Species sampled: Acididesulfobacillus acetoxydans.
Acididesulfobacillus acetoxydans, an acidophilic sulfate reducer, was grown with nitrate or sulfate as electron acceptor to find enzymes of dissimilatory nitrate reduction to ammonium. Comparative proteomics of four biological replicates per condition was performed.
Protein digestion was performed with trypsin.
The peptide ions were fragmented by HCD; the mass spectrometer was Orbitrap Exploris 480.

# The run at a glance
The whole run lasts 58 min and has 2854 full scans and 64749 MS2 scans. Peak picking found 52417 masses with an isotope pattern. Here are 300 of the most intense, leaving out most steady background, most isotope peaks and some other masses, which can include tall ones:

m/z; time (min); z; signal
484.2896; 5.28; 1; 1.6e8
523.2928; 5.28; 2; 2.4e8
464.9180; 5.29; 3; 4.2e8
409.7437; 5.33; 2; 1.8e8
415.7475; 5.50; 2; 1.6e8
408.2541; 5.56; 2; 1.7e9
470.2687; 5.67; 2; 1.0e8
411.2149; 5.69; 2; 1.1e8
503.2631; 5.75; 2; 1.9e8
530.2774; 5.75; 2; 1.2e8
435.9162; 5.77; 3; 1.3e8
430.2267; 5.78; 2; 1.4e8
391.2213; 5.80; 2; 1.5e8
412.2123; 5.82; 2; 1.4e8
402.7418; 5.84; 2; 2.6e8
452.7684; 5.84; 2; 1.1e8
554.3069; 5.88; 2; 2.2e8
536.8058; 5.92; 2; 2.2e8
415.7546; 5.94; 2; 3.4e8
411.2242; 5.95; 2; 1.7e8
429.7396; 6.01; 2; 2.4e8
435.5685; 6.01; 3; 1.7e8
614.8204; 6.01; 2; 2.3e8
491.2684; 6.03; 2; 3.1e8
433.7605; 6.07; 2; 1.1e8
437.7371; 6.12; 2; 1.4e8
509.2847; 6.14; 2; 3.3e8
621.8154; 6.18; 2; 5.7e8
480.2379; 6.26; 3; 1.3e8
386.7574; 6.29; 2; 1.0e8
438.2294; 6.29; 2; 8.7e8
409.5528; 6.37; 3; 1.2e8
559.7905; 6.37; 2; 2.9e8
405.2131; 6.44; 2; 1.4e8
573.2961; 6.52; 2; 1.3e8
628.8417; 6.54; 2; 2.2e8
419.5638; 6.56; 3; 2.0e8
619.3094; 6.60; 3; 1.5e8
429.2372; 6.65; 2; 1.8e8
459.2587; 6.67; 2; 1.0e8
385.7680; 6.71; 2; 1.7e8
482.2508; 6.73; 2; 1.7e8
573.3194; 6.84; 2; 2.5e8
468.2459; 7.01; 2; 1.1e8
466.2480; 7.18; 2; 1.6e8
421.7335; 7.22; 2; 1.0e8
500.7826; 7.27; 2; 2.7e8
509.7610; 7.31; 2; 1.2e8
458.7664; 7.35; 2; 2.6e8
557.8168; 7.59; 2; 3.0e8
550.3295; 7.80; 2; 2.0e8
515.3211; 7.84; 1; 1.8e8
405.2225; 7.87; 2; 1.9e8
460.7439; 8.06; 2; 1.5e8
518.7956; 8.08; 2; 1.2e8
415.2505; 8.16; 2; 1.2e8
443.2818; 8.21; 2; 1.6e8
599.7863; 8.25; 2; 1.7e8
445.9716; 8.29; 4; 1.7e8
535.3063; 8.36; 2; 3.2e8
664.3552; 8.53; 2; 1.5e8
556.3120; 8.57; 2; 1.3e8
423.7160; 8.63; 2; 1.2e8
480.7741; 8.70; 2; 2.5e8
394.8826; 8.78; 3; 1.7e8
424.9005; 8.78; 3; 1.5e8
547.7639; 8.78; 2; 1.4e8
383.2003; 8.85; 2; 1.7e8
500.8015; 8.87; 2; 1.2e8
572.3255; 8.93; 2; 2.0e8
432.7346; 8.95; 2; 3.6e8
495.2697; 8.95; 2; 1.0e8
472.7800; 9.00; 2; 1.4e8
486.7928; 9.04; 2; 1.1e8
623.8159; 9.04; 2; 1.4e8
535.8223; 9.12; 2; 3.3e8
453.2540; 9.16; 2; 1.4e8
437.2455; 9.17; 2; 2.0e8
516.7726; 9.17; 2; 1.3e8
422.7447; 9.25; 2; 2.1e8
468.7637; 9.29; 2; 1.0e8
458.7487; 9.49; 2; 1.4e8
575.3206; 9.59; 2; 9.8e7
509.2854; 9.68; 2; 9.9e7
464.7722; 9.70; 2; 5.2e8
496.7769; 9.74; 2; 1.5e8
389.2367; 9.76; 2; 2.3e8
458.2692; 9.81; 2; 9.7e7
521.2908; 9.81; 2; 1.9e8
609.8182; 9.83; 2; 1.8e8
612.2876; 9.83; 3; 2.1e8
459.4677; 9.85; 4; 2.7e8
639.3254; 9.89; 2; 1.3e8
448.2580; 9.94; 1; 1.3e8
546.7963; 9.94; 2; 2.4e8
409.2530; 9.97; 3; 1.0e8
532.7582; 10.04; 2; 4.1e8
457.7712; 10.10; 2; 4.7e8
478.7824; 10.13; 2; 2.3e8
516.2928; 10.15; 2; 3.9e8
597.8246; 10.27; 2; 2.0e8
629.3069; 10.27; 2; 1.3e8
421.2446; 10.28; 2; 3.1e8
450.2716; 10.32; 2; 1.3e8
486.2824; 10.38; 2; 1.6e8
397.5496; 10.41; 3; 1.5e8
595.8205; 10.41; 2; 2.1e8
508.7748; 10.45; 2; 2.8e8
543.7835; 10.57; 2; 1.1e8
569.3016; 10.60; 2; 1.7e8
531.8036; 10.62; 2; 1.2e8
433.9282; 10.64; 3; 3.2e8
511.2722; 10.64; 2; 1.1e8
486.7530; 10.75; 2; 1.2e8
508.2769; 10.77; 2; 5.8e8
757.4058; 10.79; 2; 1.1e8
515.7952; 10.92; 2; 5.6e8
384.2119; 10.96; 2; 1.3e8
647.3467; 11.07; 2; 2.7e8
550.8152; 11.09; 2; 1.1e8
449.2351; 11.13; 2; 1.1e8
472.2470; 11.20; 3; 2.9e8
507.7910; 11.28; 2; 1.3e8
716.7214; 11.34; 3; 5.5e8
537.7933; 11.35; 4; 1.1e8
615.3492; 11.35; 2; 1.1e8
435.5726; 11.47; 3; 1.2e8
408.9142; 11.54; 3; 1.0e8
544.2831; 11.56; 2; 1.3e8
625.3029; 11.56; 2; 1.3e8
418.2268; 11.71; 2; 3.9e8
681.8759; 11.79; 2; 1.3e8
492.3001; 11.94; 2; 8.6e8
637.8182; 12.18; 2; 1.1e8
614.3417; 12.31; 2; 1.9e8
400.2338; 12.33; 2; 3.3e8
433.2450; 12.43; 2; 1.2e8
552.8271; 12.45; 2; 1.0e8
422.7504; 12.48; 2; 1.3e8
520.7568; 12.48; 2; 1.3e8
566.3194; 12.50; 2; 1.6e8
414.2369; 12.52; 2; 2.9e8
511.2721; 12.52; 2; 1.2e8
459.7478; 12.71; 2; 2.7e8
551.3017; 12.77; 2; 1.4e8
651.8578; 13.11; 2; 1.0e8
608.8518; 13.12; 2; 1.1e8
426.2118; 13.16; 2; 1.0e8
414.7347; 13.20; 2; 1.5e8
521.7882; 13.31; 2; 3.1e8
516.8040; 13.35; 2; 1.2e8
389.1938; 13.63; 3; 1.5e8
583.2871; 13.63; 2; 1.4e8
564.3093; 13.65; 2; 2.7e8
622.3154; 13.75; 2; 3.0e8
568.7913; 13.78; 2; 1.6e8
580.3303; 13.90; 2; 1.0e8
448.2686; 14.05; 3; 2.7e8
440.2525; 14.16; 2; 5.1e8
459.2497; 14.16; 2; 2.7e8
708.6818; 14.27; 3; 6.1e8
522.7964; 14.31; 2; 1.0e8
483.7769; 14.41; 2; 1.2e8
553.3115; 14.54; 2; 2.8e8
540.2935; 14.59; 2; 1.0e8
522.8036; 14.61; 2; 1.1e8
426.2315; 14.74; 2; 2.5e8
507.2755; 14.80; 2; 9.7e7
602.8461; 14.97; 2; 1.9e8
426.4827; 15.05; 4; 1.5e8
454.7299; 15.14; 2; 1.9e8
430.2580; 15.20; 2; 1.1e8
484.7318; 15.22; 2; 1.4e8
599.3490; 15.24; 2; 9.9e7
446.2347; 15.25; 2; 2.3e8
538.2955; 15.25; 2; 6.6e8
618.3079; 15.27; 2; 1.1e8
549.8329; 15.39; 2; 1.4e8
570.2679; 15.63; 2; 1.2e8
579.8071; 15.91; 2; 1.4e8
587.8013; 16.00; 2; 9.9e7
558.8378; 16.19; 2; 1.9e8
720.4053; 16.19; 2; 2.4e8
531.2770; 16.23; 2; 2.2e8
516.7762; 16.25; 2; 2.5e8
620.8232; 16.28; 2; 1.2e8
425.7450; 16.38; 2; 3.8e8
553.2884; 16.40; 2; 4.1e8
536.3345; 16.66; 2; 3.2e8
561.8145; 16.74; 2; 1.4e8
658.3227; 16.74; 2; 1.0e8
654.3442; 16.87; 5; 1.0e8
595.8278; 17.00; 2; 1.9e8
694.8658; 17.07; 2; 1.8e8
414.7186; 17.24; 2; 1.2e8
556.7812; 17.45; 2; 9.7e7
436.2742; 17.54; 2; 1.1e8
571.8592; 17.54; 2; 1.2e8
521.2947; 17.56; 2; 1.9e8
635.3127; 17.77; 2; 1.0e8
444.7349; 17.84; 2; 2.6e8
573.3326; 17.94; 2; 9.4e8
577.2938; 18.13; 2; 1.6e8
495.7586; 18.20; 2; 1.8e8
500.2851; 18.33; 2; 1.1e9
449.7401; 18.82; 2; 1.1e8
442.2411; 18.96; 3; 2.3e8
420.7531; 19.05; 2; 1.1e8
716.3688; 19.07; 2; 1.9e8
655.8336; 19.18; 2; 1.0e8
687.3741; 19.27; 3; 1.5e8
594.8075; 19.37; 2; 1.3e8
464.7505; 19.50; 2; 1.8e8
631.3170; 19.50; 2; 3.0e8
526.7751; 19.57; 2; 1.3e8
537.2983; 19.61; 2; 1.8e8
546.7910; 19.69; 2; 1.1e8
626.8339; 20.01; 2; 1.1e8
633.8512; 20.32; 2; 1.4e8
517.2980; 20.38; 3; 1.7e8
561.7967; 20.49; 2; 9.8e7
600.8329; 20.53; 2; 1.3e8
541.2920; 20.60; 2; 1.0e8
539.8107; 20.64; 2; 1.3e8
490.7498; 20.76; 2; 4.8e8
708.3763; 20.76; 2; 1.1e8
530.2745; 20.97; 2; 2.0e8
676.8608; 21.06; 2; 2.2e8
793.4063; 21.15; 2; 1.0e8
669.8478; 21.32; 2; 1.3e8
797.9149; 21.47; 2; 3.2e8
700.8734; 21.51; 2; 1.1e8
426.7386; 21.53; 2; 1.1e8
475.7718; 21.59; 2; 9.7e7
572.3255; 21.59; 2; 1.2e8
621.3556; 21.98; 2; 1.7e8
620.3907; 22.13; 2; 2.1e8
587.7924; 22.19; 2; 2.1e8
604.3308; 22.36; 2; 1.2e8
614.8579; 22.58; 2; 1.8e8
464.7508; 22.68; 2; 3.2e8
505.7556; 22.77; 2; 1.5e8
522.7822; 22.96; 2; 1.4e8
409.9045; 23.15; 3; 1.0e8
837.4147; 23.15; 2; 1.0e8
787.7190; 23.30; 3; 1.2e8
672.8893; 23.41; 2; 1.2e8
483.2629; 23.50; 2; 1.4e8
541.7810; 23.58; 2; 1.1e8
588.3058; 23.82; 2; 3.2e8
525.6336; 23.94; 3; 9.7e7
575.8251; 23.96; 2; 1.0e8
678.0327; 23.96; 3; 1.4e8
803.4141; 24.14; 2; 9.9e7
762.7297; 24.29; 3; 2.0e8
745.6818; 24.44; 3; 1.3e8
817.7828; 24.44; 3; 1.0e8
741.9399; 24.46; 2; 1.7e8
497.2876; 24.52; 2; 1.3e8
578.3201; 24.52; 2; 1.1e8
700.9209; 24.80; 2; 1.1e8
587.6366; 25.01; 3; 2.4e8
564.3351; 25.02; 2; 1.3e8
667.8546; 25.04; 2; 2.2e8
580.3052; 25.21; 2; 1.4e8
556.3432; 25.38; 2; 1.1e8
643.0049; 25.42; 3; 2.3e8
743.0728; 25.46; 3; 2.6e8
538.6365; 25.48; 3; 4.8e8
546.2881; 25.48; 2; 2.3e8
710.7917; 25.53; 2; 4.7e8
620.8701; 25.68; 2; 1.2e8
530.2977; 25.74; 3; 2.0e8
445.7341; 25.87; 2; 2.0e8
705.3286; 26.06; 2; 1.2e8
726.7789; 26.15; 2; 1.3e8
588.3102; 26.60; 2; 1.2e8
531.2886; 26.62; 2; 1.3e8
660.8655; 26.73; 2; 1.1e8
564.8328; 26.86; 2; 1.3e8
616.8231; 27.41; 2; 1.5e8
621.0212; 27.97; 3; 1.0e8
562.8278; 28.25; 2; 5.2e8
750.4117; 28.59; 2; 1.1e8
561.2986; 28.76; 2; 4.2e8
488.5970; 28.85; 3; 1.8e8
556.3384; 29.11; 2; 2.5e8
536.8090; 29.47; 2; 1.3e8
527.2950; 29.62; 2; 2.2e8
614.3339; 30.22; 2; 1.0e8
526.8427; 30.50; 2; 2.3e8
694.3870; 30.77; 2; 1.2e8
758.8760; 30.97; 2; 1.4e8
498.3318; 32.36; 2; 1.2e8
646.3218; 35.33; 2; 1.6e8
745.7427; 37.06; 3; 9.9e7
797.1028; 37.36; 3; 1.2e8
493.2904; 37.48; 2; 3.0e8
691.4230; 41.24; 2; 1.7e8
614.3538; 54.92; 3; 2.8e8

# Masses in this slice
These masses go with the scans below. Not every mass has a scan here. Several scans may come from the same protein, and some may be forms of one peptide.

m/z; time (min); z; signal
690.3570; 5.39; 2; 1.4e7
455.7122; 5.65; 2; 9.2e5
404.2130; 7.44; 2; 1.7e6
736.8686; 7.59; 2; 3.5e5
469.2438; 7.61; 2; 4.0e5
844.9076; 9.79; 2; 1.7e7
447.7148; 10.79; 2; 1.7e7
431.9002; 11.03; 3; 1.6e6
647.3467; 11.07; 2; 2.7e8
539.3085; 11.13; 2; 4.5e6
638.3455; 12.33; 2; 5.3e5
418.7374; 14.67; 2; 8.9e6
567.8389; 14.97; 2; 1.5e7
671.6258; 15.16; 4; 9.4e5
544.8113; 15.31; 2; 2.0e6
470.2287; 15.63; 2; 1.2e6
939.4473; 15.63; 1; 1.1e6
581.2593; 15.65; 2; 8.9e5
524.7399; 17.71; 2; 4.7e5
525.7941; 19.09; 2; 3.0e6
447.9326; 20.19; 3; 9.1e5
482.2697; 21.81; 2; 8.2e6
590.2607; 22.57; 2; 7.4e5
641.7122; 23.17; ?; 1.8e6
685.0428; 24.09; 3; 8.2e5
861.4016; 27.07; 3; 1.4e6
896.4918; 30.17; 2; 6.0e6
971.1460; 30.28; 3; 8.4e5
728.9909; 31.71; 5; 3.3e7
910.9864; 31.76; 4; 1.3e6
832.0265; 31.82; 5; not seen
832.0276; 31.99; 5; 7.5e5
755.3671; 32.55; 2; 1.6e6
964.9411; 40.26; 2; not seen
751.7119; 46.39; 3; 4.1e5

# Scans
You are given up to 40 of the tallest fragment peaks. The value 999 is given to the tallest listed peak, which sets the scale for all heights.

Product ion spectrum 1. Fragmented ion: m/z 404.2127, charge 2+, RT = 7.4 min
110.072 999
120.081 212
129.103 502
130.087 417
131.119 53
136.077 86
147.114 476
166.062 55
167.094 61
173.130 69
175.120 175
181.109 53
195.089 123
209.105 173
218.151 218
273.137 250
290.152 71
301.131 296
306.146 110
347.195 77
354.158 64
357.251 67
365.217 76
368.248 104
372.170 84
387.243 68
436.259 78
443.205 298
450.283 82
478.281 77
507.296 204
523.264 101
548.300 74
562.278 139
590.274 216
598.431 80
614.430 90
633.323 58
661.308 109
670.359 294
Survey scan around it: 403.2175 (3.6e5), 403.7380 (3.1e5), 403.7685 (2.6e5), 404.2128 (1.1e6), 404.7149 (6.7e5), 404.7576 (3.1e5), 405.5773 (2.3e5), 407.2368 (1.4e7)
Suggested sequence: HYAAFAK (0.99)
Peaks accounted for: H immonium at 110.072 | y1-H2O at 129.103 | y1 at 147.114 | y1-NH3 at 130.087 | b4 at 443.205 | b2 at 301.131 | y6 at 670.359 | a2 at 273.137 | y2 at 218.151 | b5 at 590.274 | F immonium at 120.081 | y5 at 507.296 | a5 at 562.278 | internal-YAA at 306.146 | b6 at 661.308 | Y immonium at 136.077 | b3 at 372.170 | y4 at 436.259 | y3 at 365.217 | internal-AAF at 290.152 | b3-H2O at 354.158

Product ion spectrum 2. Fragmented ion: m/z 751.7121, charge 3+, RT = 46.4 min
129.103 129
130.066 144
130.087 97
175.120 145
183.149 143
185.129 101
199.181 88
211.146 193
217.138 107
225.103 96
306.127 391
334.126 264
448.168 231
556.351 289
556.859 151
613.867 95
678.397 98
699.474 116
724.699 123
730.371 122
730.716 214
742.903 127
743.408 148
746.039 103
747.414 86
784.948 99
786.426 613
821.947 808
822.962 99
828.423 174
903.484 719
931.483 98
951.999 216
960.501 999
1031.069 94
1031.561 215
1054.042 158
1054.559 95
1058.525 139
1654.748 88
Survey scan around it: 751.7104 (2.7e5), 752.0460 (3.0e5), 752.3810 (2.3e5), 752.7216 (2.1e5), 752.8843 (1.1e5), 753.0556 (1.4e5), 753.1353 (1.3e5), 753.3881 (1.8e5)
Suggested sequence: M[Oxidation]WNYASEEDAILDALRLAR (0.99)
Peaks accounted for: y17^2 at 960.501 | y15^2 at 821.947 | y16^2 at 903.484 | y14^2 at 786.426 | a2 at 306.127 | y10^2 at 556.351 | b2 at 334.126 | b3 at 448.168 | y17-NH3^2 at 951.999 | y13^2 13C at 743.408 | y1 at 175.120 | y13^2 at 742.903 | p-CH4SO^3 at 730.371 | y6 at 699.474 | p-NH3^3 at 746.039 | internal-AI at 185.129 | y12^2 at 678.397 | y11^2 at 613.867

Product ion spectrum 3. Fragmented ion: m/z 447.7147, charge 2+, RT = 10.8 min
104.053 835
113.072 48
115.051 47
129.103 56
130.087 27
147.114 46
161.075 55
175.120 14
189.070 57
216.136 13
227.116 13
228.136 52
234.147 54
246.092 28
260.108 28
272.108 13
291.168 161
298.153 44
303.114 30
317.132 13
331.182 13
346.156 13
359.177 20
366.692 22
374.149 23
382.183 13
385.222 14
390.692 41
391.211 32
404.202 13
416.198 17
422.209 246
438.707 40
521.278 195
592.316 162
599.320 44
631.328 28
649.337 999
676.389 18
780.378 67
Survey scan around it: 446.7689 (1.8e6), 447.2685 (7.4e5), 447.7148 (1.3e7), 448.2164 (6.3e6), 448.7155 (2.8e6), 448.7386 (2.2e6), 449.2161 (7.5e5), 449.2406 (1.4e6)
Suggested sequence: GGMGAVMGSK (0.99)
Peaks accounted for: y7 at 649.337 | M immonium at 104.053 | y4 at 422.209 | y5 at 521.278 | y6 at 592.316 | y3 at 291.168 | y8 at 780.378 | internal-GM at 189.070 | y1-H2O at 129.103 | internal-GM-CO at 161.075 | y2 at 234.147 | internal-GAV at 228.136 | b2 at 115.051 | y1 at 147.114 | y8^2 at 390.692 | p-H2O^2 at 438.707 | b4 at 303.114 | b3 at 246.092 | y7-H2O at 631.328 | internal-MGA at 260.108 | y1-NH3 at 130.087 | b5 at 374.149 | internal-MGAV at 359.177 | y8-NH3^2 at 382.183 | a5 at 346.156 | y4-H2O at 404.202 | y2-H2O at 216.136

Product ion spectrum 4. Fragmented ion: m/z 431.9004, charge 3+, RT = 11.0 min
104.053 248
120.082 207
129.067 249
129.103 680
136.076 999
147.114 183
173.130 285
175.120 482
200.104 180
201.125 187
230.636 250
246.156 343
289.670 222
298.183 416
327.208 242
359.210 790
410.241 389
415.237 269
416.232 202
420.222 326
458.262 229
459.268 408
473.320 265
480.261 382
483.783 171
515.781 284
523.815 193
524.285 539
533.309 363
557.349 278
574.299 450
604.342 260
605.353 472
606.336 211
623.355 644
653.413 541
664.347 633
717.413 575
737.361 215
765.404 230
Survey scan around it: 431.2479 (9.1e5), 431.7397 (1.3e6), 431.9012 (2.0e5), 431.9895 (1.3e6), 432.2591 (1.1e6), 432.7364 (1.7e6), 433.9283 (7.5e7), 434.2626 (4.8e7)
Suggested sequence: KVETVYDNVAR (0.99)
Peaks accounted for: Y immonium at 136.076 | y1 at 175.120 | y5 at 574.299 | y4 at 459.268 | y2 at 246.156 | b4 at 458.262 | y6 at 737.361

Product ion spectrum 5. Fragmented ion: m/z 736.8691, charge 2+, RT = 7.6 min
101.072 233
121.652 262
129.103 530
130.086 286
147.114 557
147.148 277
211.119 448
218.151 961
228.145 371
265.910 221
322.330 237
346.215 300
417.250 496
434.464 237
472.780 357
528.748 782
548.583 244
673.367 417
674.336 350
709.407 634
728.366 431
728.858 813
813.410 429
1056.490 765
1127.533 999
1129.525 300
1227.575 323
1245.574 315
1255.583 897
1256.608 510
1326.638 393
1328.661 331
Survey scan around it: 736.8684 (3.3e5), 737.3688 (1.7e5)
Suggested sequence: ARPNSTWNEAQAK (0.99)
Peaks accounted for: b10 at 1127.533 | y2 at 218.151 | b11 at 1255.583 | b9^2 at 528.748 | b9 at 1056.490 | y1 at 147.114 | y1-H2O at 129.103 | y4 at 417.250 | b2-NH3 at 211.119 | p-NH3^2 at 728.366 | b7 at 813.410 | b12 at 1326.638 | b2 at 228.145 | y11-H2O at 1227.575 | y11 at 1245.574 | y3 at 346.215 | y1-NH3 at 130.086 | Q immonium at 101.072

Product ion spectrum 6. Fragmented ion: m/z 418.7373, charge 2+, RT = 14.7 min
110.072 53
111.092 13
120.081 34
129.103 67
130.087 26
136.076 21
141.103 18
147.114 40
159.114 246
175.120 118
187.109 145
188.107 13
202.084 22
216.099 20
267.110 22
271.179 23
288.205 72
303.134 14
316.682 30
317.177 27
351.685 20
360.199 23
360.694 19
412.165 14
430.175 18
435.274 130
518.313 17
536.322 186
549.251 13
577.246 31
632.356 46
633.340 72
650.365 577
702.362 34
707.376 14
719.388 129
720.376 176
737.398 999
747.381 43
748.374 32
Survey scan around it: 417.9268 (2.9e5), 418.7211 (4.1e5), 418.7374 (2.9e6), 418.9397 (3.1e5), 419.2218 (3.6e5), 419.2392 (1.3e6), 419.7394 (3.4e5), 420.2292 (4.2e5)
Suggested sequence: VSNTFLR (0.99)
Peaks accounted for: y6 at 737.398 | y5 at 650.365 | a2 at 159.114 | y4 at 536.322 | y6-NH3 at 720.376 | b2 at 187.109 | y3 at 435.274 | y6-H2O at 719.388 | y1 at 175.120 | y2 at 288.205 | y5-NH3 at 633.340 | y5-H2O at 632.356 | F immonium at 120.081 | y5-H2O^2 at 316.682 | y2-NH3 at 271.179 | y6-H2O^2 at 360.199 | internal-SN at 202.084 | internal-NT at 216.099 | y4-H2O at 518.313 | internal-SNT at 303.134

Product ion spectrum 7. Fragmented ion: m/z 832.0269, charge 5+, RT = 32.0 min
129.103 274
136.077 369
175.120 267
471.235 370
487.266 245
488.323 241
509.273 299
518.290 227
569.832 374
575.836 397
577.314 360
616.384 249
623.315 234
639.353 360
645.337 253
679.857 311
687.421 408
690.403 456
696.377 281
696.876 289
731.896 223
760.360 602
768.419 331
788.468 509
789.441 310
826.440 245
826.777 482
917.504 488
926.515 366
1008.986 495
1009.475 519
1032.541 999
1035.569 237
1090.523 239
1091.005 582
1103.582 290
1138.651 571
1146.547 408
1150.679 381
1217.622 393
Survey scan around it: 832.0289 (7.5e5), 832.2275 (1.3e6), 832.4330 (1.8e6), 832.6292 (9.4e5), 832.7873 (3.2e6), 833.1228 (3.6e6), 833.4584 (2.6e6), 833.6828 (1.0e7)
Suggested sequence: SHFVPDNIEVNQGDHVDLYLTNIEQQPNITHGLAISK (0.60)
Peaks accounted for: b18^2 at 1008.986 | y11^2 at 575.836 | y11 at 1150.679 | b4 at 471.235 | Y immonium at 136.077 | y14^2 at 768.419 | y1-H2O at 129.103 | b19^2 at 1090.523
Further peaks fit a co-eluting peptide: IIRDGEILLDIVEEKDASPSQR/3 at m/z 832.79, with y1 at 175.120 | y4 at 487.266 | y6 at 645.337 | b10 at 1138.651 | y10 at 1146.547

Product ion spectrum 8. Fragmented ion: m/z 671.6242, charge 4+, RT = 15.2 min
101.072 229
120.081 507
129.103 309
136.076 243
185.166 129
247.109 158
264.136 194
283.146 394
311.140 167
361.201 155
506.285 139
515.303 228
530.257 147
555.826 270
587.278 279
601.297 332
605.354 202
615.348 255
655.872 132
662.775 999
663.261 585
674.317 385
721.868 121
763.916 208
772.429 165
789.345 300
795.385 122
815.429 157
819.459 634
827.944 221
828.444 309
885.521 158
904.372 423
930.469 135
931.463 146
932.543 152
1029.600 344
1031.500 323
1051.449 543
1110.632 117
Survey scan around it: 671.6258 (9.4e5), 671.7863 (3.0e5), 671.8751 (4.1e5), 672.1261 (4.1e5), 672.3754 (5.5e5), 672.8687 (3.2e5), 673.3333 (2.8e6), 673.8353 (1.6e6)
Suggested sequence: VLKGNRDEVVVTTDQPLGVTTEKGK (0.90)
Peaks accounted for: y8 at 819.459 | y10 at 1029.600 | y1-H2O at 129.103 | y16-NH3^2 at 828.444 | Q immonium at 101.072 | y10^2 at 515.303 | b15^2 at 827.944 | b14^2 at 763.916 | b11^2 at 605.354 | y9 at 932.543 | b9^2 at 506.285 | b12^2 at 655.872 | a2 at 185.166 | b10 at 1110.632
Further peaks fit a co-eluting peptide: QYFDDSGPEER/2 at m/z 671.79, with y4 at 530.257 | y5 at 587.278 | y6 at 674.317 | y7 at 789.345 | y8 at 904.372

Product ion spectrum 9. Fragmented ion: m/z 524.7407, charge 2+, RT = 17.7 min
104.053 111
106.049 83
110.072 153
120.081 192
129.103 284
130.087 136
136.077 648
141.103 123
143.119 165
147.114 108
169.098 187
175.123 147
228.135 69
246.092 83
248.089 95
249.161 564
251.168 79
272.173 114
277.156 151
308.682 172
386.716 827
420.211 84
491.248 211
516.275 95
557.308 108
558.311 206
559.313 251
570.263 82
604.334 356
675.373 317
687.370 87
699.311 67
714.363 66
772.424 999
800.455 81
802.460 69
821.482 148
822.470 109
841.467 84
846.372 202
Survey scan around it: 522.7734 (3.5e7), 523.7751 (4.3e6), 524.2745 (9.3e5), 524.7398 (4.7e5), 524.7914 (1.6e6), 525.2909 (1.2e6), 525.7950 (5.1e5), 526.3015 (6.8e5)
Suggested sequence: TTFEYMEK (0.99)
Peaks accounted for: Y immonium at 136.077 | y1-H2O at 129.103 | y6 at 846.372 | F immonium at 120.081 | y1-NH3 at 130.087 | M immonium at 104.053 | y1 at 147.114 | y4 at 570.263 | y5 at 699.311
Further peaks fit a co-eluting peptide: YLPALASGEK/2 at m/z 524.79, with b2 at 277.156 | y4 at 420.211 | y5 at 491.248 | y6 at 604.334 | y8 at 772.424

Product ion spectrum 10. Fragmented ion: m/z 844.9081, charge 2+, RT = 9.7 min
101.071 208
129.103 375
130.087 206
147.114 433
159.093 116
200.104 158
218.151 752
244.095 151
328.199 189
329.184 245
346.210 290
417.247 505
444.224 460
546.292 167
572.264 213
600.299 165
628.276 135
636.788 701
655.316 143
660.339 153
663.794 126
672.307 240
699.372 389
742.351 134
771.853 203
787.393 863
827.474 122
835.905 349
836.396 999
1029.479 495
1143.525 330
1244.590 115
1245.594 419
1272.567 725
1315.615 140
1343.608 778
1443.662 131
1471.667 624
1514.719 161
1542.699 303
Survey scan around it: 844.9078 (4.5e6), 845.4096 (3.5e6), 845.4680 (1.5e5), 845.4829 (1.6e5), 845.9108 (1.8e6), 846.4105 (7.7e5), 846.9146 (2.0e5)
Relative to scan 5, this peptide measures about 216.08 Da heavier. Shared peaks include scan 5's y1, y2, y3, y4 and y11. Shifted by that mass, divided by the ion's charge: that scan's b2 to 444.224 (b4 here), b7 to 1029.479 (b9 here), b9 to 1272.567 (b11 here), b9^2 to 636.788 (b11^2 here), b10 to 1343.608 (b12 here).
Suggested sequence: DTARPNSTWNEAQAK (0.99)
Peaks accounted for: p-NH3^2 at 836.396 | y14^2 at 787.393 | b12 at 1343.608 | y2 at 218.151 | b11 at 1272.567 | b11^2 at 636.788 | b13 at 1471.667 | y4 at 417.247 | b9 at 1029.479 | b4 at 444.224 | y1 at 147.114 | y11 at 1245.594 | y1-H2O at 129.103 | p-H2O^2 at 835.905 | b10 at 1143.525 | b14 at 1542.699 | y3 at 346.210 | y3-NH3 at 329.184 | b12^2 at 672.307 | b10^2 at 572.264 | Q immonium at 101.071 | y1-NH3 at 130.087 | b14^2 at 771.853 | y3-H2O at 328.199 | y5 at 546.292 | internal-AQ at 200.104 | y6 at 660.339 | internal-NE at 244.095 | b6 at 655.316 | a12 at 1315.615 | b11-NH3^2 at 628.276 | b7 at 742.351 | a13 at 1443.662 | b12-NH3^2 at 663.794 | W immonium at 159.093

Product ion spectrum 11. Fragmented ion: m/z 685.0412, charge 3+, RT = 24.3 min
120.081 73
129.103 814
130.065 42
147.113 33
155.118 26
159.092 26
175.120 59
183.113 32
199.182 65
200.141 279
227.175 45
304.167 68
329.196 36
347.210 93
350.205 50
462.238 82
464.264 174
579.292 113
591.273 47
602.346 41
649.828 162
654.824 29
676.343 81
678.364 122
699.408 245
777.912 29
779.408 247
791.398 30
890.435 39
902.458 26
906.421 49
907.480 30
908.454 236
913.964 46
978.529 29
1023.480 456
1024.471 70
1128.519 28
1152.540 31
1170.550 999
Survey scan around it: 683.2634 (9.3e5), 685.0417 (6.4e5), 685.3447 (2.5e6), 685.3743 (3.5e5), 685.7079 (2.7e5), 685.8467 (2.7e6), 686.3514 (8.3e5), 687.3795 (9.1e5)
Suggested sequence: ILWEKDAQQELPPASVTK (0.60)
Peaks accounted for: y1-H2O at 129.103 | y7 at 699.408 | a2 at 199.182 | y7^2 at 350.205 | y16^2 at 913.964 | b2 at 227.175 | y6 at 602.346 | y1 at 147.113 | W immonium at 159.092
Further peaks fit a co-eluting peptide: AKFDETVDAAFR/2 at m/z 685.34, with y1 at 175.120 | b2 at 200.141 | b3 at 347.210 | y4 at 464.264 | y5 at 579.292 | b5 at 591.273 | y7 at 779.408 | b7 at 791.398 | b8 at 906.421 | y9 at 1023.480

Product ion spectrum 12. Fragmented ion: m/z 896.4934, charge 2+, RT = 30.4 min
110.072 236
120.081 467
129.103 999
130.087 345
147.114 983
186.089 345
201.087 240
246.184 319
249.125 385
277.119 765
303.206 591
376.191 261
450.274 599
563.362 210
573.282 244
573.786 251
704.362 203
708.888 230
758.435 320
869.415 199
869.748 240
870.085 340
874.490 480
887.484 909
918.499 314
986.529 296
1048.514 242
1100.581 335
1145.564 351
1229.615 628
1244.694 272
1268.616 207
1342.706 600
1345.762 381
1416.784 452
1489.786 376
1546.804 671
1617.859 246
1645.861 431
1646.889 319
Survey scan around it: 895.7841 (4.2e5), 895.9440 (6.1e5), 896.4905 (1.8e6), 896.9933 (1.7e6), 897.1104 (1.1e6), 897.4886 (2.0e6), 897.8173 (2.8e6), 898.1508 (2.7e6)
Suggested sequence: EFVATAVRPEEIFGVK (0.99)
Peaks accounted for: y1-H2O at 129.103 | y1 at 147.114 | p-H2O^2 at 887.484 | b2 at 277.119 | b14 at 1546.804 | b11 at 1229.615 | b12 at 1342.706 | y4 at 450.274 | y3 at 303.206 | b8 at 874.490 | F immonium at 120.081 | y13 at 1416.784 | b15 at 1645.861 | a2 at 249.125 | y12 at 1345.762 | b13 at 1489.786 | y1-NH3 at 130.087 | b10 at 1100.581 | y14^2 at 758.435 | y2 at 246.184 | y8 at 918.499 | y11 at 1244.694 | b3 at 376.191 | y13^2 at 708.888 | y5 at 563.362

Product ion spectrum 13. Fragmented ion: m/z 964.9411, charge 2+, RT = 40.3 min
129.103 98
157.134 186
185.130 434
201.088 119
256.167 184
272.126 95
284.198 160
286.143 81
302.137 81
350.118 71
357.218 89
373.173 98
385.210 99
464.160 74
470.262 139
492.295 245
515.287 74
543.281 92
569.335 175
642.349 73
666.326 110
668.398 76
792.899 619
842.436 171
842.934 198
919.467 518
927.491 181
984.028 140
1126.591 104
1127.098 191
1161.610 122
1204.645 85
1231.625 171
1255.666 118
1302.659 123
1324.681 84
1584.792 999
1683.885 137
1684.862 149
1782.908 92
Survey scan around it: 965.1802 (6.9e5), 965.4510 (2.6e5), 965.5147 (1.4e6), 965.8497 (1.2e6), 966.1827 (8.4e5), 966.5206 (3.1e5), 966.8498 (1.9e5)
Suggested sequence: MW[Dioxidation]NYASEEDAILDALR (0.30); else M[Dioxidation]WNYASEEDAILDALR (0.10)
The fragments leave the site open.
Fragments explained for the first candidate: y5-H2O at 569.335 | y11 at 1231.625 | y12 at 1302.659 | y10-H2O at 1126.591 | b3 at 464.160 | b2 at 350.118

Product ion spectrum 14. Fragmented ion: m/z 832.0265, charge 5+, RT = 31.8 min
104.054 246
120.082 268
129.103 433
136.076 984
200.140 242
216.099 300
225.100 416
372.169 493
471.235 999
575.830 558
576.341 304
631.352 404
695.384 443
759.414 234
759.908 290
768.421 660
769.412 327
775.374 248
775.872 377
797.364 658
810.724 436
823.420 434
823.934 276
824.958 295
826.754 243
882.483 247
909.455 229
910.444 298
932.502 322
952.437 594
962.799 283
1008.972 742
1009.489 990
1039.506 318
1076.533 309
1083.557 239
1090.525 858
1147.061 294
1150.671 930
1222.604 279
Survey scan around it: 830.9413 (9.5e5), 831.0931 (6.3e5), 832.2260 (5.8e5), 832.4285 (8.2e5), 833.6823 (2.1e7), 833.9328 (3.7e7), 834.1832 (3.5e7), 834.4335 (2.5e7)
Suggested sequence: SHFVPDNIEVNQGDHVDLYLTNIEQQPNITHGLAISK (0.90)
Peaks accounted for: b4 at 471.235 | Y immonium at 136.076 | y11 at 1150.671 | b19^2 at 1090.525 | b18^2 at 1008.972 | y14^2 at 768.421 | b7 at 797.364 | b17^2 at 952.437 | y11^2 at 575.830 | b3 at 372.169 | y13-NH3^2 at 695.384 | y1-H2O at 129.103 | b2 at 225.100 | y12-NH3^2 at 631.352 | y17^2 at 932.502 | b9 at 1039.506 | internal-TN at 216.099 | b8 at 910.444 | y15^2 at 824.958 | b20^2 at 1147.061 | y14-NH3^2 at 759.908 | F immonium at 120.082 | y14-H2O^2 at 759.414

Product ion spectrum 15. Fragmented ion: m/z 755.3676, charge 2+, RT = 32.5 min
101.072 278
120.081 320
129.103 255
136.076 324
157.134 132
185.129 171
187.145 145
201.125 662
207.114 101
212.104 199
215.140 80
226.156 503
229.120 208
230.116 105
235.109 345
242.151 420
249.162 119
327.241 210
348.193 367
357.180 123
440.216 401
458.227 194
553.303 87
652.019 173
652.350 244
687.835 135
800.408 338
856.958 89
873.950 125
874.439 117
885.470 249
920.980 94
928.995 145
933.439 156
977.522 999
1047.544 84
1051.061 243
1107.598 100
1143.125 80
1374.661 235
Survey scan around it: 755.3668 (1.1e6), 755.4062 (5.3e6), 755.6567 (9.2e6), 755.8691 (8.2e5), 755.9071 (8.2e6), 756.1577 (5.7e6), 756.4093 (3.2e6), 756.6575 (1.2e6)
Suggested sequence: IYNWGFANYAYK (0.60)
Peaks accounted for: Y immonium at 136.076 | F immonium at 120.081 | y1-H2O at 129.103 | y8 at 933.439 | a2 at 249.162

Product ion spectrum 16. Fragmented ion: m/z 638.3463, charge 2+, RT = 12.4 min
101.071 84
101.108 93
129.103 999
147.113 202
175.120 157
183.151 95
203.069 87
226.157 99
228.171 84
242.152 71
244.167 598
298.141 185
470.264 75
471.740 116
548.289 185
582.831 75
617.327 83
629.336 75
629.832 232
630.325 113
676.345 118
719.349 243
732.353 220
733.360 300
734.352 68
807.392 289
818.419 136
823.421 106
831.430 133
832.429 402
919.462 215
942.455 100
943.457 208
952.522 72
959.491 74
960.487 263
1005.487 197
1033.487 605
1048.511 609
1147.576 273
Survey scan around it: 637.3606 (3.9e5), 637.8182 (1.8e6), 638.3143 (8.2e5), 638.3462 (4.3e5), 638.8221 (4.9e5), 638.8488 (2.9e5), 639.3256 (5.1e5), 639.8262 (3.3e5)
Suggested sequence: KVETVYD[Dehydrated]NVAR (0.85)
Peaks accounted for: y9 at 1048.511 | y10 at 1147.576 | y6 at 719.349 | p-NH3^2 at 629.832 | y8 at 919.462 | y1 at 175.120 | y7 at 818.419 | a1 at 101.108 | b2 at 228.171 | p-H2O^2 at 629.336

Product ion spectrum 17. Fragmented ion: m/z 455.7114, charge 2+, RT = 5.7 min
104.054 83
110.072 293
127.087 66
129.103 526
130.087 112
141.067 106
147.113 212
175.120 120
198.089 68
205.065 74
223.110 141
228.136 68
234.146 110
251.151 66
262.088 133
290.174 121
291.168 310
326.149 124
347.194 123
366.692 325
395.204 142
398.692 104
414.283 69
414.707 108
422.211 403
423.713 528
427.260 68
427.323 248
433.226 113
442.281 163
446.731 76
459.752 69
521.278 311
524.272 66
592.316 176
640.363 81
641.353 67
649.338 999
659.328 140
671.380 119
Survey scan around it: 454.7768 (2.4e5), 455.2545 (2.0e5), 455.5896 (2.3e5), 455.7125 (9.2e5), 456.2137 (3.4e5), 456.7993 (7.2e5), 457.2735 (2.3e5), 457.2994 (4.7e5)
Relative to scan 3, the neutral mass is about 15.99 Da heavier. Shared peaks include scan 3's y1, y2, y3, y4, y5, y6 and y7. Moved by the same mass, divided by the ion's charge: scan 3's b3 to 262.088, y8^2 to 398.692.
Suggested sequence: GGM[Oxidation]GAVMGSK (0.99)
Peaks accounted for: y7 at 649.338 | p-CH4SO^2 at 423.713 | y1-H2O at 129.103 | y4 at 422.211 | y8-CH4SO^2 at 366.692 | y5 at 521.278 | y3 at 291.168 | y1 at 147.113 | y6 at 592.316 | b3 at 262.088 | b5-CH4SO at 326.149 | y1-NH3 at 130.087 | y2 at 234.146 | y8^2 at 398.692 | M immonium at 104.054 | internal-GM[Oxidation] at 205.065 | b3-CH4SO at 198.089 | internal-GAV at 228.136

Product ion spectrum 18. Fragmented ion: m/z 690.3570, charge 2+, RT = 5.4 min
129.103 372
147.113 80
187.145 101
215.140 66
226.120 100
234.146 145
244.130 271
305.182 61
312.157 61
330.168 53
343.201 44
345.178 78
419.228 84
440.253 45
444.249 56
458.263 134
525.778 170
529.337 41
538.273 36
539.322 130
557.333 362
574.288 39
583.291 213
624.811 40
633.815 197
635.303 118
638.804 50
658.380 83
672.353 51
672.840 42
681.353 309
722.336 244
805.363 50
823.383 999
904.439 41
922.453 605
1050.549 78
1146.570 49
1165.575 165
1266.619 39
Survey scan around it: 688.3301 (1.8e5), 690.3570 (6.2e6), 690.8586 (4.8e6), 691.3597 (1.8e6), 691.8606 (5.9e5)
Suggested sequence: LTDKVTSSENASK (0.99)
Peaks accounted for: y8 at 823.383 | y9 at 922.453 | y1-H2O at 129.103 | b5 at 557.333 | p-H2O^2 at 681.353 | internal-DK at 244.130 | y7 at 722.336 | y11^2 at 583.291 | y12^2 at 633.815 | y10^2 at 525.778 | y11 at 1165.575 | y2 at 234.146 | b4 at 458.263 | b5-H2O at 539.322 | y6 at 635.303 | a2 at 187.145 | y4 at 419.228 | b6 at 658.380 | y1 at 147.113 | y10 at 1050.549 | internal-TDK at 345.178 | b2 at 215.140 | y3 at 305.182 | b3-H2O at 312.157 | internal-TDKV at 444.249 | b3 at 330.168 | b11 at 1146.570 | b4-H2O at 440.253 | internal-DKV at 343.201 | y9-H2O at 904.439 | a5 at 529.337 | y12-H2O^2 at 624.811 | y11-H2O^2 at 574.288 | y12 at 1266.619 | b10^2 at 538.273

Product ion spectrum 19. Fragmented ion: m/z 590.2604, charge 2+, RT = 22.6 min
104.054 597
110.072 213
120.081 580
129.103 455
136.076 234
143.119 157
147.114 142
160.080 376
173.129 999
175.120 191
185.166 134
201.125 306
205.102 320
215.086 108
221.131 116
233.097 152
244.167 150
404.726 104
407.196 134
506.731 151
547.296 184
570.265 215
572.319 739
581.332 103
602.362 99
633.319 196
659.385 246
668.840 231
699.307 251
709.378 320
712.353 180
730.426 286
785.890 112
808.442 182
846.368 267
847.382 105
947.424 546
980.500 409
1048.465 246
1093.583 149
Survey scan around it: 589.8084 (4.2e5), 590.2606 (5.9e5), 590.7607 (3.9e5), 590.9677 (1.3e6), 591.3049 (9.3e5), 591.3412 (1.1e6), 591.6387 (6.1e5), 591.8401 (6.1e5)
Relative to scan 9, the neutral mass is about 131.04 Da heavier. The peaks in common include that scan's y1, y4, y5 and y6.
Suggested sequence: MTTFEYMEK (0.99)
Peaks accounted for: M immonium at 104.054 | F immonium at 120.081 | y7 at 947.424 | y1-H2O at 129.103 | a2 at 205.102 | y6 at 846.368 | y5 at 699.307 | y8 at 1048.465 | Y immonium at 136.076 | y4 at 570.265 | b2 at 233.097 | y1 at 147.114 | y3 at 407.196 | b2-H2O at 215.086
Further peaks fit a co-eluting peptide: TVFSAGDLGDVHPNSVR/3 at m/z 590.97, with y1 at 175.120 | b2 at 201.125 | y5 at 572.319 | y6 at 709.378 | y7 at 808.442 | y9 at 980.500 | y10 at 1093.583

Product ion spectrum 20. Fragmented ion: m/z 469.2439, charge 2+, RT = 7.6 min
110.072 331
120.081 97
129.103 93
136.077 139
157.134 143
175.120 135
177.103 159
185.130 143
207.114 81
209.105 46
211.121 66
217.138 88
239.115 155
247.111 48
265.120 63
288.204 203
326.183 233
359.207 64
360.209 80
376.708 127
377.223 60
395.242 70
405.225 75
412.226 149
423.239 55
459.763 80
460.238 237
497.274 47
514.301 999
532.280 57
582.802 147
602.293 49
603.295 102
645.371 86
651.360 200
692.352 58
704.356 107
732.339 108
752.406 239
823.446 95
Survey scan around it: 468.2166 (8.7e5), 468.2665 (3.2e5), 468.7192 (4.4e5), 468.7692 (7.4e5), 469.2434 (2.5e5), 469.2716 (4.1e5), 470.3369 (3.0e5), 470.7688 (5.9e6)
Suggested sequence: EYDLRGGK (0.60)
Peaks accounted for: p-H2O^2 at 460.238 | Y immonium at 136.077 | y1-H2O at 129.103 | y6 at 645.371 | a2 at 265.120
Further peaks fit a co-eluting peptide: LATHPELR/2 at m/z 468.77, with y1 at 175.120 | b2 at 185.130 | y2 at 288.204 | b4 at 423.239 | y4 at 514.301 | y5 at 651.360 | y6 at 752.406 | y7 at 823.446

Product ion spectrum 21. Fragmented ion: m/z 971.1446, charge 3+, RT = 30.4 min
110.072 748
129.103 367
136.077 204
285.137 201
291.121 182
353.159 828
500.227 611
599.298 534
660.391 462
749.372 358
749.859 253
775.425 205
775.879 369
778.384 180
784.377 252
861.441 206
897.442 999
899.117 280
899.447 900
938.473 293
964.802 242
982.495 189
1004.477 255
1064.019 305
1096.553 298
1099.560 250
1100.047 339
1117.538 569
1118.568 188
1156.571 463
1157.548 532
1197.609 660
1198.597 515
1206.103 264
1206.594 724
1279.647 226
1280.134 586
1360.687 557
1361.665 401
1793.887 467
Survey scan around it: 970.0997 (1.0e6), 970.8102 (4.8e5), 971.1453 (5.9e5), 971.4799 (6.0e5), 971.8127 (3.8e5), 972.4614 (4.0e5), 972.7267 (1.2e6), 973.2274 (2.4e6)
Suggested sequence: NTHFVNAYGLPAAGHYTSAYDLAVMAR via the M+1 peak (0.99)
Peaks accounted for: y17^2 at 897.442 | y25^3 13C at 899.447 | b3 at 353.159 | H immonium at 110.072 | y23^2 13C at 1206.594 | y11 at 1197.609 | b4 at 500.227 | b10 at 1117.538 | y12 at 1360.687 | b5 at 599.298 | y17 at 1793.887 | y22^2 at 1156.571 | y6 at 660.391 | b15^2 at 775.879 | y13^2 at 749.372 | y20^2 at 1064.019 | y10 at 1096.553 | y8 at 938.473 | y25^3 at 899.117 | y23^2 at 1206.103 | b9 at 1004.477 | b7 at 784.377 | y21^2 at 1099.560 | p-H2O^3 at 964.802 | y24^2 at 1279.647 | y7 at 775.425 | Y immonium at 136.077 | internal-HF at 285.137 | y19^2 at 982.495

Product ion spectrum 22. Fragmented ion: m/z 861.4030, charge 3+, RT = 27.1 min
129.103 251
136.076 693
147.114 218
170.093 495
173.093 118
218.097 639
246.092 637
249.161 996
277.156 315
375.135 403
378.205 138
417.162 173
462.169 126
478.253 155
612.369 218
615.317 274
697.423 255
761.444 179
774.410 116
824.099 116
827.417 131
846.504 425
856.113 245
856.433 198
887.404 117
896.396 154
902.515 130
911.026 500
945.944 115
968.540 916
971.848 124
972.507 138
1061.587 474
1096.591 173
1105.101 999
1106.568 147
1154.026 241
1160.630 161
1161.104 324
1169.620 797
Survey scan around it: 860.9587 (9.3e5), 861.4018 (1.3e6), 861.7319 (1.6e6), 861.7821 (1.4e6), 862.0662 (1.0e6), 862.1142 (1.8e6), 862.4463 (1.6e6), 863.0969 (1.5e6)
Suggested sequence: YITAEDVGTNVQDM[Oxidation]DWIHTETK (0.60)
Peaks accounted for: a2 at 249.161 | Y immonium at 136.076 | b2 at 277.156 | y5 at 615.317 | y1-H2O at 129.103 | y1 at 147.114 | internal-TAED at 417.162 | y4 at 478.253 | b3 at 378.205 | y15-NH3^2 at 887.404

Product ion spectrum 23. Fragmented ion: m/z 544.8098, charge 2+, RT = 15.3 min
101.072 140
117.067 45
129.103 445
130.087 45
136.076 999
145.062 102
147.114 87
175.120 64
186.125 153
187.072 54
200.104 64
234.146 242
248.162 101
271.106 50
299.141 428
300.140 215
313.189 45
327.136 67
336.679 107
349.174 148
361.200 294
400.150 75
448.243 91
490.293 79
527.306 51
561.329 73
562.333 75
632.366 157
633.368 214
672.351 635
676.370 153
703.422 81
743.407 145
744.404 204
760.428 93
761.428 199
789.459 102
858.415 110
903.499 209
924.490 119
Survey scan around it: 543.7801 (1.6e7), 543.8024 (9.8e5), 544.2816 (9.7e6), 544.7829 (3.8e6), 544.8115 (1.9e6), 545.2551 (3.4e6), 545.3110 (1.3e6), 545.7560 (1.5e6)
Suggested sequence: GKNIWLETK (0.99)
Peaks accounted for: y1-H2O at 129.103 | y7 at 903.499 | y5 at 676.370 | b2 at 186.125 | y6 at 789.459 | y2 at 248.162 | y1 at 147.114 | y4 at 490.293 | y1-NH3 at 130.087
Further peaks fit a co-eluting peptide: YYQALVDSK/2 at m/z 543.78, with y2 at 234.146 | b2 at 327.136 | y3 at 349.174 | y4 at 448.243 | y5 at 561.329 | y6 at 632.366 | y7 at 760.428

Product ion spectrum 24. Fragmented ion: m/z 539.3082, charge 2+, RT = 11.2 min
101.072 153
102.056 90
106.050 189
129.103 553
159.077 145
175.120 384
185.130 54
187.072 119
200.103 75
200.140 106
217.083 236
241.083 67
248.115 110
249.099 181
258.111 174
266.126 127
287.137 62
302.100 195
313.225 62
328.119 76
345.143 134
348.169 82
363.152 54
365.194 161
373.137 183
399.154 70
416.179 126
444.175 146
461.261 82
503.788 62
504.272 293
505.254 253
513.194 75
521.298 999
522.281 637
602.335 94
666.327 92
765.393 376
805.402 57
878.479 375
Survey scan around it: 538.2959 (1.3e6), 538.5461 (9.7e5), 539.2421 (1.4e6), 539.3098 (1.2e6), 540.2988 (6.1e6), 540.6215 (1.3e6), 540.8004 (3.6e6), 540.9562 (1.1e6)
Suggested sequence: AKIYEQIGR (0.99)
Peaks accounted for: y1 at 175.120 | y6 at 765.393 | y7 at 878.479 | Q immonium at 101.072 | b2 at 200.140 | y5 at 602.335 | E immonium at 102.056 | y8^2 at 503.788 | b3 at 313.225
Further peaks fit a co-eluting peptide: ADDAALSAQES/2 at m/z 539.24, with y1 at 106.050 | b2 at 187.072 | b3 at 302.100 | y3 at 363.152 | b4 at 373.137 | b5 at 444.175

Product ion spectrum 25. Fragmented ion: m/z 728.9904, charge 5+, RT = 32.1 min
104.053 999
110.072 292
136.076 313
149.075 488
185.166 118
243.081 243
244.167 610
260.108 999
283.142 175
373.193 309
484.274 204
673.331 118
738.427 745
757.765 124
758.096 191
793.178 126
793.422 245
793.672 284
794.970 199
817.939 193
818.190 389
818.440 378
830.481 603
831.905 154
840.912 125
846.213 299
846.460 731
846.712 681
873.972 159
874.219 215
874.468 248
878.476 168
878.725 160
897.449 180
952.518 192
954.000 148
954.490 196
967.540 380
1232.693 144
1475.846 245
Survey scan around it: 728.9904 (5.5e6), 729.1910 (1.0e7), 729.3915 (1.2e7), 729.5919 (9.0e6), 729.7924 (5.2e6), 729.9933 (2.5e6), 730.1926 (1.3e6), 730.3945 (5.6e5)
Suggested sequence: MQLVNEAPSDREPHYATIIPANLIHPLNVYPK (0.90)
Peaks accounted for: M immonium at 104.053 | b2 at 260.108 | y13^2 at 738.427 | y2 at 244.167 | y7 at 830.481 | y8 at 967.540 | Y immonium at 136.076 | b3 at 373.193 | H immonium at 110.072 | y13 at 1475.846 | b2-NH3 at 243.081 | y8^2 at 484.274 | y14^2 at 794.970 | y25^3 at 952.518 | y20^3 13C at 758.096 | internal-PAN at 283.142 | y20^3 at 757.765

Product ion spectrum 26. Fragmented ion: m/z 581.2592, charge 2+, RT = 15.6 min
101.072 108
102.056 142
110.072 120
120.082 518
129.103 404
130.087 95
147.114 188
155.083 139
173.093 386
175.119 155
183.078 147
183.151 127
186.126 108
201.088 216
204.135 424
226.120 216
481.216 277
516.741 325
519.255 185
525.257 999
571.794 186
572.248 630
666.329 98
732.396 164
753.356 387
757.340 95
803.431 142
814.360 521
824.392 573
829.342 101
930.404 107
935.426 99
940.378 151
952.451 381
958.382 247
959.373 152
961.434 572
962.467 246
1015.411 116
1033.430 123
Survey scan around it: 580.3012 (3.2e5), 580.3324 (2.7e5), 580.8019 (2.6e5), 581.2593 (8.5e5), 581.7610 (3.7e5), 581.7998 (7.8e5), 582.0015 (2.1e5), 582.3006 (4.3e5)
Suggested sequence: EAFGSDSLEGK + a sodium ion in place of a proton (+21.982 Da) (site open) (0.90)
Peaks accounted for: p-H2O^2 at 572.248 | y9 at 961.434 | y8 at 814.360 | F immonium at 120.082 | y2 at 204.135 | y1-H2O at 129.103 | a2 at 173.093 | y10^2 at 516.741 | y9^2 at 481.216 | b9 at 958.382 | b2 at 201.088 | y1 at 147.114 | b9-H2O at 940.378 | b2-H2O at 183.078 | a1 at 102.056 | b10 at 1015.411 | y2-H2O at 186.126 | b8 at 829.342 | y7 at 757.340 | y1-NH3 at 130.087

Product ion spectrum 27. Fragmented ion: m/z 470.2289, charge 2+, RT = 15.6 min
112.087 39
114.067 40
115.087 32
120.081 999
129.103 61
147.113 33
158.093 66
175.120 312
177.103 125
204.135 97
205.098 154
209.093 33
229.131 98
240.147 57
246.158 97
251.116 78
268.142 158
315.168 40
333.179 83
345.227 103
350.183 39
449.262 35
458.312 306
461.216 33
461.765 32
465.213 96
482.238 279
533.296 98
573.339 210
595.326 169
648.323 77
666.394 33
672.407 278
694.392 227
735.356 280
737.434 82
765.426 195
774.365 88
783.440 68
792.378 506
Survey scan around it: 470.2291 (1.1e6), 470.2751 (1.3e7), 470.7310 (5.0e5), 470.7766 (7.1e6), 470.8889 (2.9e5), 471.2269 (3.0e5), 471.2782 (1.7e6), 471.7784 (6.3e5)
Suggested sequence: FGSDSLEGK (0.99)
Peaks accounted for: F immonium at 120.081 | y8 at 792.378 | y7 at 735.356 | b2 at 205.098 | a2 at 177.103 | y5 at 533.296 | y2 at 204.135 | y8-H2O at 774.365 | y3 at 333.179 | y6 at 648.323 | y1-H2O at 129.103 | y3-H2O at 315.168 | y1 at 147.113

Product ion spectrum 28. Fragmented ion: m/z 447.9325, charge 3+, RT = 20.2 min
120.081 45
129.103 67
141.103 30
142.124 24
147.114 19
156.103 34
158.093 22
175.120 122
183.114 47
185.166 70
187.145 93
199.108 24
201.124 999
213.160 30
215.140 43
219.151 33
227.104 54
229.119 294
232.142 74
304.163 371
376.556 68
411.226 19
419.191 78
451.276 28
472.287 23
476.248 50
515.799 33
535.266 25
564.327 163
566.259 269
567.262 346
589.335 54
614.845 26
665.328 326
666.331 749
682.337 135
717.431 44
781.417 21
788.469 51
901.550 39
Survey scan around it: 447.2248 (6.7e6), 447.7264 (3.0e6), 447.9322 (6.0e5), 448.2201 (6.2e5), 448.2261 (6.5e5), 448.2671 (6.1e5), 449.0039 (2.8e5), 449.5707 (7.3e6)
Suggested sequence: ITPELAKLTAER (0.99)
Peaks accounted for: y2 at 304.163 | y10^2 at 564.327 | y1 at 175.120 | a2 at 187.145 | y10^3 at 376.556 | y5 at 589.335 | y7 at 788.469 | y4 at 476.248 | y6 at 717.431 | b2 at 215.140 | y8 at 901.550 | y9^2 at 515.799 | y8^2 at 451.276 | y11^2 at 614.845 | y1-NH3 at 158.093 | internal-PELA at 411.226

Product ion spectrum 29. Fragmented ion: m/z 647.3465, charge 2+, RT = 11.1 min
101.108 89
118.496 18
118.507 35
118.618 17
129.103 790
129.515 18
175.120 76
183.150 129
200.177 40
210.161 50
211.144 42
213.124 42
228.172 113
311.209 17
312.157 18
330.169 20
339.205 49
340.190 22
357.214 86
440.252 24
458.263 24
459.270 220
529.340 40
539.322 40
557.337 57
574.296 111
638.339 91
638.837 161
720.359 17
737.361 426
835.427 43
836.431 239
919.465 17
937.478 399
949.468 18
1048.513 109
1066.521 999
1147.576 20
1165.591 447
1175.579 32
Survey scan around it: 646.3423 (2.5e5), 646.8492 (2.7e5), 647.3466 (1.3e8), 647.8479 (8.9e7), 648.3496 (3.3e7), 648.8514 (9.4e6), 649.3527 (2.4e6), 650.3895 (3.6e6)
The same neutral mass as scan 4, in a different charge state and at about the same time. The peaks in common include that scan's b4, y1, y4, y5 and y6.
Suggested sequence: KVETVYDNVAR (0.99)
Peaks accounted for: y9 at 1066.521 | y10 at 1165.591 | y6 at 737.361 | y8 at 937.478 | y7 at 836.431 | y4 at 459.270 | p-NH3^2 at 638.837 | b2 at 228.172 | y5 at 574.296 | y9-H2O at 1048.513 | p-H2O^2 at 638.339 | a1 at 101.108 | b3 at 357.214 | y1 at 175.120 | b5 at 557.337 | b2-H2O at 210.161 | b3-H2O at 339.205 | b7 at 835.427 | b2-NH3 at 211.144 | b5-H2O at 539.322 | a5 at 529.340 | a2 at 200.177 | b4-H2O at 440.252 | b4 at 458.263 | b3-NH3 at 340.190 | internal-VET at 330.169 | y10-H2O at 1147.576 | b8 at 949.468 | internal-VET-H2O at 312.157 | y8-H2O at 919.465

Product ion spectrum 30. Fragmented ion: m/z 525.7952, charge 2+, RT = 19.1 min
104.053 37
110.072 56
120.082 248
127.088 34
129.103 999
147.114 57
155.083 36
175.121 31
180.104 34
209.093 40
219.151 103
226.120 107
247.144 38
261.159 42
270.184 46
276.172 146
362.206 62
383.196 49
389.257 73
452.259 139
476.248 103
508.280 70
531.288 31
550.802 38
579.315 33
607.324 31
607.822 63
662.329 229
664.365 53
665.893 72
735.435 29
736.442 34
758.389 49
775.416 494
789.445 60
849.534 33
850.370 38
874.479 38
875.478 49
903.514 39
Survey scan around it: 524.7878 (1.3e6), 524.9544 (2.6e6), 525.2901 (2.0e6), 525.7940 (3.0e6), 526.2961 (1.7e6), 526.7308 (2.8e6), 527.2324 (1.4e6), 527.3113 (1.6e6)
Suggested sequence: FKLWNTNK (0.99)
Peaks accounted for: y1-H2O at 129.103 | y6 at 775.416 | F immonium at 120.082 | y5 at 662.329 | b2 at 276.172 | y7^2 at 452.259 | y4 at 476.248 | b3 at 389.257 | y3 at 362.206 | y1 at 147.114 | y6-NH3 at 758.389 | y2 at 261.159 | y7 at 903.514

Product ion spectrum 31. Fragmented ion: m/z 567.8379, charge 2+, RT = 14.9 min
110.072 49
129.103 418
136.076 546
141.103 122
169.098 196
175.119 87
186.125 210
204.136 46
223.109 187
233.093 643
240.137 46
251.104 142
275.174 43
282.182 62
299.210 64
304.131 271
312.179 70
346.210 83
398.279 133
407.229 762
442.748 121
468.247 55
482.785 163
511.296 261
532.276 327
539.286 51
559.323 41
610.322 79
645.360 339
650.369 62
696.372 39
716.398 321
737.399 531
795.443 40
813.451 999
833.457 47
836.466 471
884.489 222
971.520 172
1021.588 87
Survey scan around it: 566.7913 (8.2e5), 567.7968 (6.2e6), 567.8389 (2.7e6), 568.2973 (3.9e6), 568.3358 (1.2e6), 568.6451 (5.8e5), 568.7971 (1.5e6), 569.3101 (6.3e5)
Compared with scan 6, this peptide measures about 298.20 Da heavier. The peaks in common include that scan's y1, y5 and y6.
Suggested sequence: IGKVSNTFLR (0.99)
Peaks accounted for: y6 at 737.399 | y7 at 836.466 | y9^2 at 511.296 | y8^2 at 482.785 | b4 at 398.279 | y9 at 1021.588 | y1 at 175.119 | b3 at 299.210 | b3-NH3 at 282.182 | y5 at 650.369 | p-NH3^2 at 559.323

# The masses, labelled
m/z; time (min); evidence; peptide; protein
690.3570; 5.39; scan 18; LTDKVTSSENASK; serine-type D-Ala-D-Ala carboxypeptidase (A0A8S0XY66)
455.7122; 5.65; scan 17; GGM[Oxidation]GAVMGSK; Aldehyde ferredoxin oxidoreductase (A0A8S0WN67)
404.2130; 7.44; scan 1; HYAAFAK; Indolepyruvate oxidoreductase subunit IorA (A0A8S0WN83)
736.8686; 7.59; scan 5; ARPNSTWNEAQAK; Cytochrome-c oxidase (A0A8S0WEF1)
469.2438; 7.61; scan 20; EYDLRGGK (uncertain); serine-type D-Ala-D-Ala carboxypeptidase (A0A8S0XY66), if the peptide is right
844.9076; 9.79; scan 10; DTARPNSTWNEAQAK; Cytochrome-c oxidase (A0A8S0WEF1)
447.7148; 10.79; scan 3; GGMGAVMGSK; Aldehyde ferredoxin oxidoreductase (A0A8S0WN67)
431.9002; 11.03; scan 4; KVETVYDNVAR; Leucine dehydrogenase (A0A8S0WGR4)
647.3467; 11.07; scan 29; KVETVYDNVAR; Leucine dehydrogenase (A0A8S0WGR4)
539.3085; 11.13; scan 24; AKIYEQIGR; serine-type D-Ala-D-Ala carboxypeptidase (A0A8S0XY66)
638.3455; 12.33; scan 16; KVETVYD[Dehydrated]NVAR; Leucine dehydrogenase (A0A8S0WGR4)
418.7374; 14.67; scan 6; VSNTFLR; Leucine dehydrogenase (A0A8S0WGR4)
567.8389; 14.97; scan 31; IGKVSNTFLR; Leucine dehydrogenase (A0A8S0WGR4)
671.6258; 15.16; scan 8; VLKGNRDEVVVTTDQPLGVTTEKGK; serine-type D-Ala-D-Ala carboxypeptidase (A0A8S0XY66)
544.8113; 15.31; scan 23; GKNIWLETK; serine-type D-Ala-D-Ala carboxypeptidase (A0A8S0XY66)
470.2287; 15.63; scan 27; FGSDSLEGK; Leucine dehydrogenase (A0A8S0WGR4)
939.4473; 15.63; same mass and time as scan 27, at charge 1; FGSDSLEGK; Leucine dehydrogenase (A0A8S0WGR4)
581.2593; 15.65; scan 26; EAFGSDSLEGK + a sodium ion in place of a proton (+21.982 Da) (site open); Leucine dehydrogenase (A0A8S0WGR4)
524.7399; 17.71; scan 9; TTFEYMEK; Leucine dehydrogenase (A0A8S0WGR4)
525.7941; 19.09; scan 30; FKLWNTNK; serine-type D-Ala-D-Ala carboxypeptidase (A0A8S0XY66)
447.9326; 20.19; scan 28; ITPELAKLTAER; Ribosome biogenesis GTPase A (A0A8S0XCP4)
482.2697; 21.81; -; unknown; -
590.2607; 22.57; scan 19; MTTFEYMEK; Leucine dehydrogenase (A0A8S0WGR4)
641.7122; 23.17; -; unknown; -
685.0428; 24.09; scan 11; ILWEKDAQQELPPASVTK (uncertain); serine-type D-Ala-D-Ala carboxypeptidase (A0A8S0XY66), if the peptide is right
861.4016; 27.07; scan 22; YITAEDVGTNVQDM[Oxidation]DWIHTETK (uncertain); Leucine dehydrogenase (A0A8S0WGR4), if the peptide is right
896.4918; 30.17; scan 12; EFVATAVRPEEIFGVK; Leucine dehydrogenase (A0A8S0WGR4)
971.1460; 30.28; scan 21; NTHFVNAYGLPAAGHYTSAYDLAVMAR via the M+1 peak; serine-type D-Ala-D-Ala carboxypeptidase (A0A8S0XY66)
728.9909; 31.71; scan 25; MQLVNEAPSDREPHYATIIPANLIHPLNVYPK; Cytochrome-c oxidase (A0A8S0WEF1)
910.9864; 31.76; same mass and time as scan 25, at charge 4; MQLVNEAPSDREPHYATIIPANLIHPLNVYPK; Cytochrome-c oxidase (A0A8S0WEF1)
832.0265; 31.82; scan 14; SHFVPDNIEVNQGDHVDLYLTNIEQQPNITHGLAISK; Cytochrome-c oxidase (A0A8S0WEF1)
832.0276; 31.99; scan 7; SHFVPDNIEVNQGDHVDLYLTNIEQQPNITHGLAISK (uncertain); Cytochrome-c oxidase (A0A8S0WEF1), if the peptide is right
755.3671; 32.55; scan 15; IYNWGFANYAYK (uncertain); serine-type D-Ala-D-Ala carboxypeptidase (A0A8S0XY66), if the peptide is right
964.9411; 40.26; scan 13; MW[Dioxidation]NYASEEDAILDALR (only a guess); Leucine dehydrogenase (A0A8S0WGR4), if the peptide is right
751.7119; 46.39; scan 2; M[Oxidation]WNYASEEDAILDALRLAR; Leucine dehydrogenase (A0A8S0WGR4)

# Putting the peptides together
- Scans 2, 4, 6, 9, 12, 16, 19, 26, 27, 29 and 31: 9 peptides of Leucine dehydrogenase (DEACI_2530, A0A8S0WGR4). These scans cover residues 1-9, 45-63, 164-174, 215-230, 309-319 and 346-355 of its 355 residues. Scans 13 and 22 may belong here too.
- Scans 5, 10, 14 and 25: 4 peptides of Cytochrome-c oxidase (DEACI_0711, A0A8S0WEF1). These scans cover residues 478-524 and 541-577 of its 627 residues. Scan 7 may belong here too.
- Scans 8, 18, 21, 23, 24 and 30: 6 peptides of serine-type D-Ala-D-Ala carboxypeptidase (DEACI_2545, A0A8S0XY66). These scans cover residues 83-95, 156-182, 206-213, 292-325 and 366-374 of its 382 residues. Scans 11, 15 and 20 may belong here too.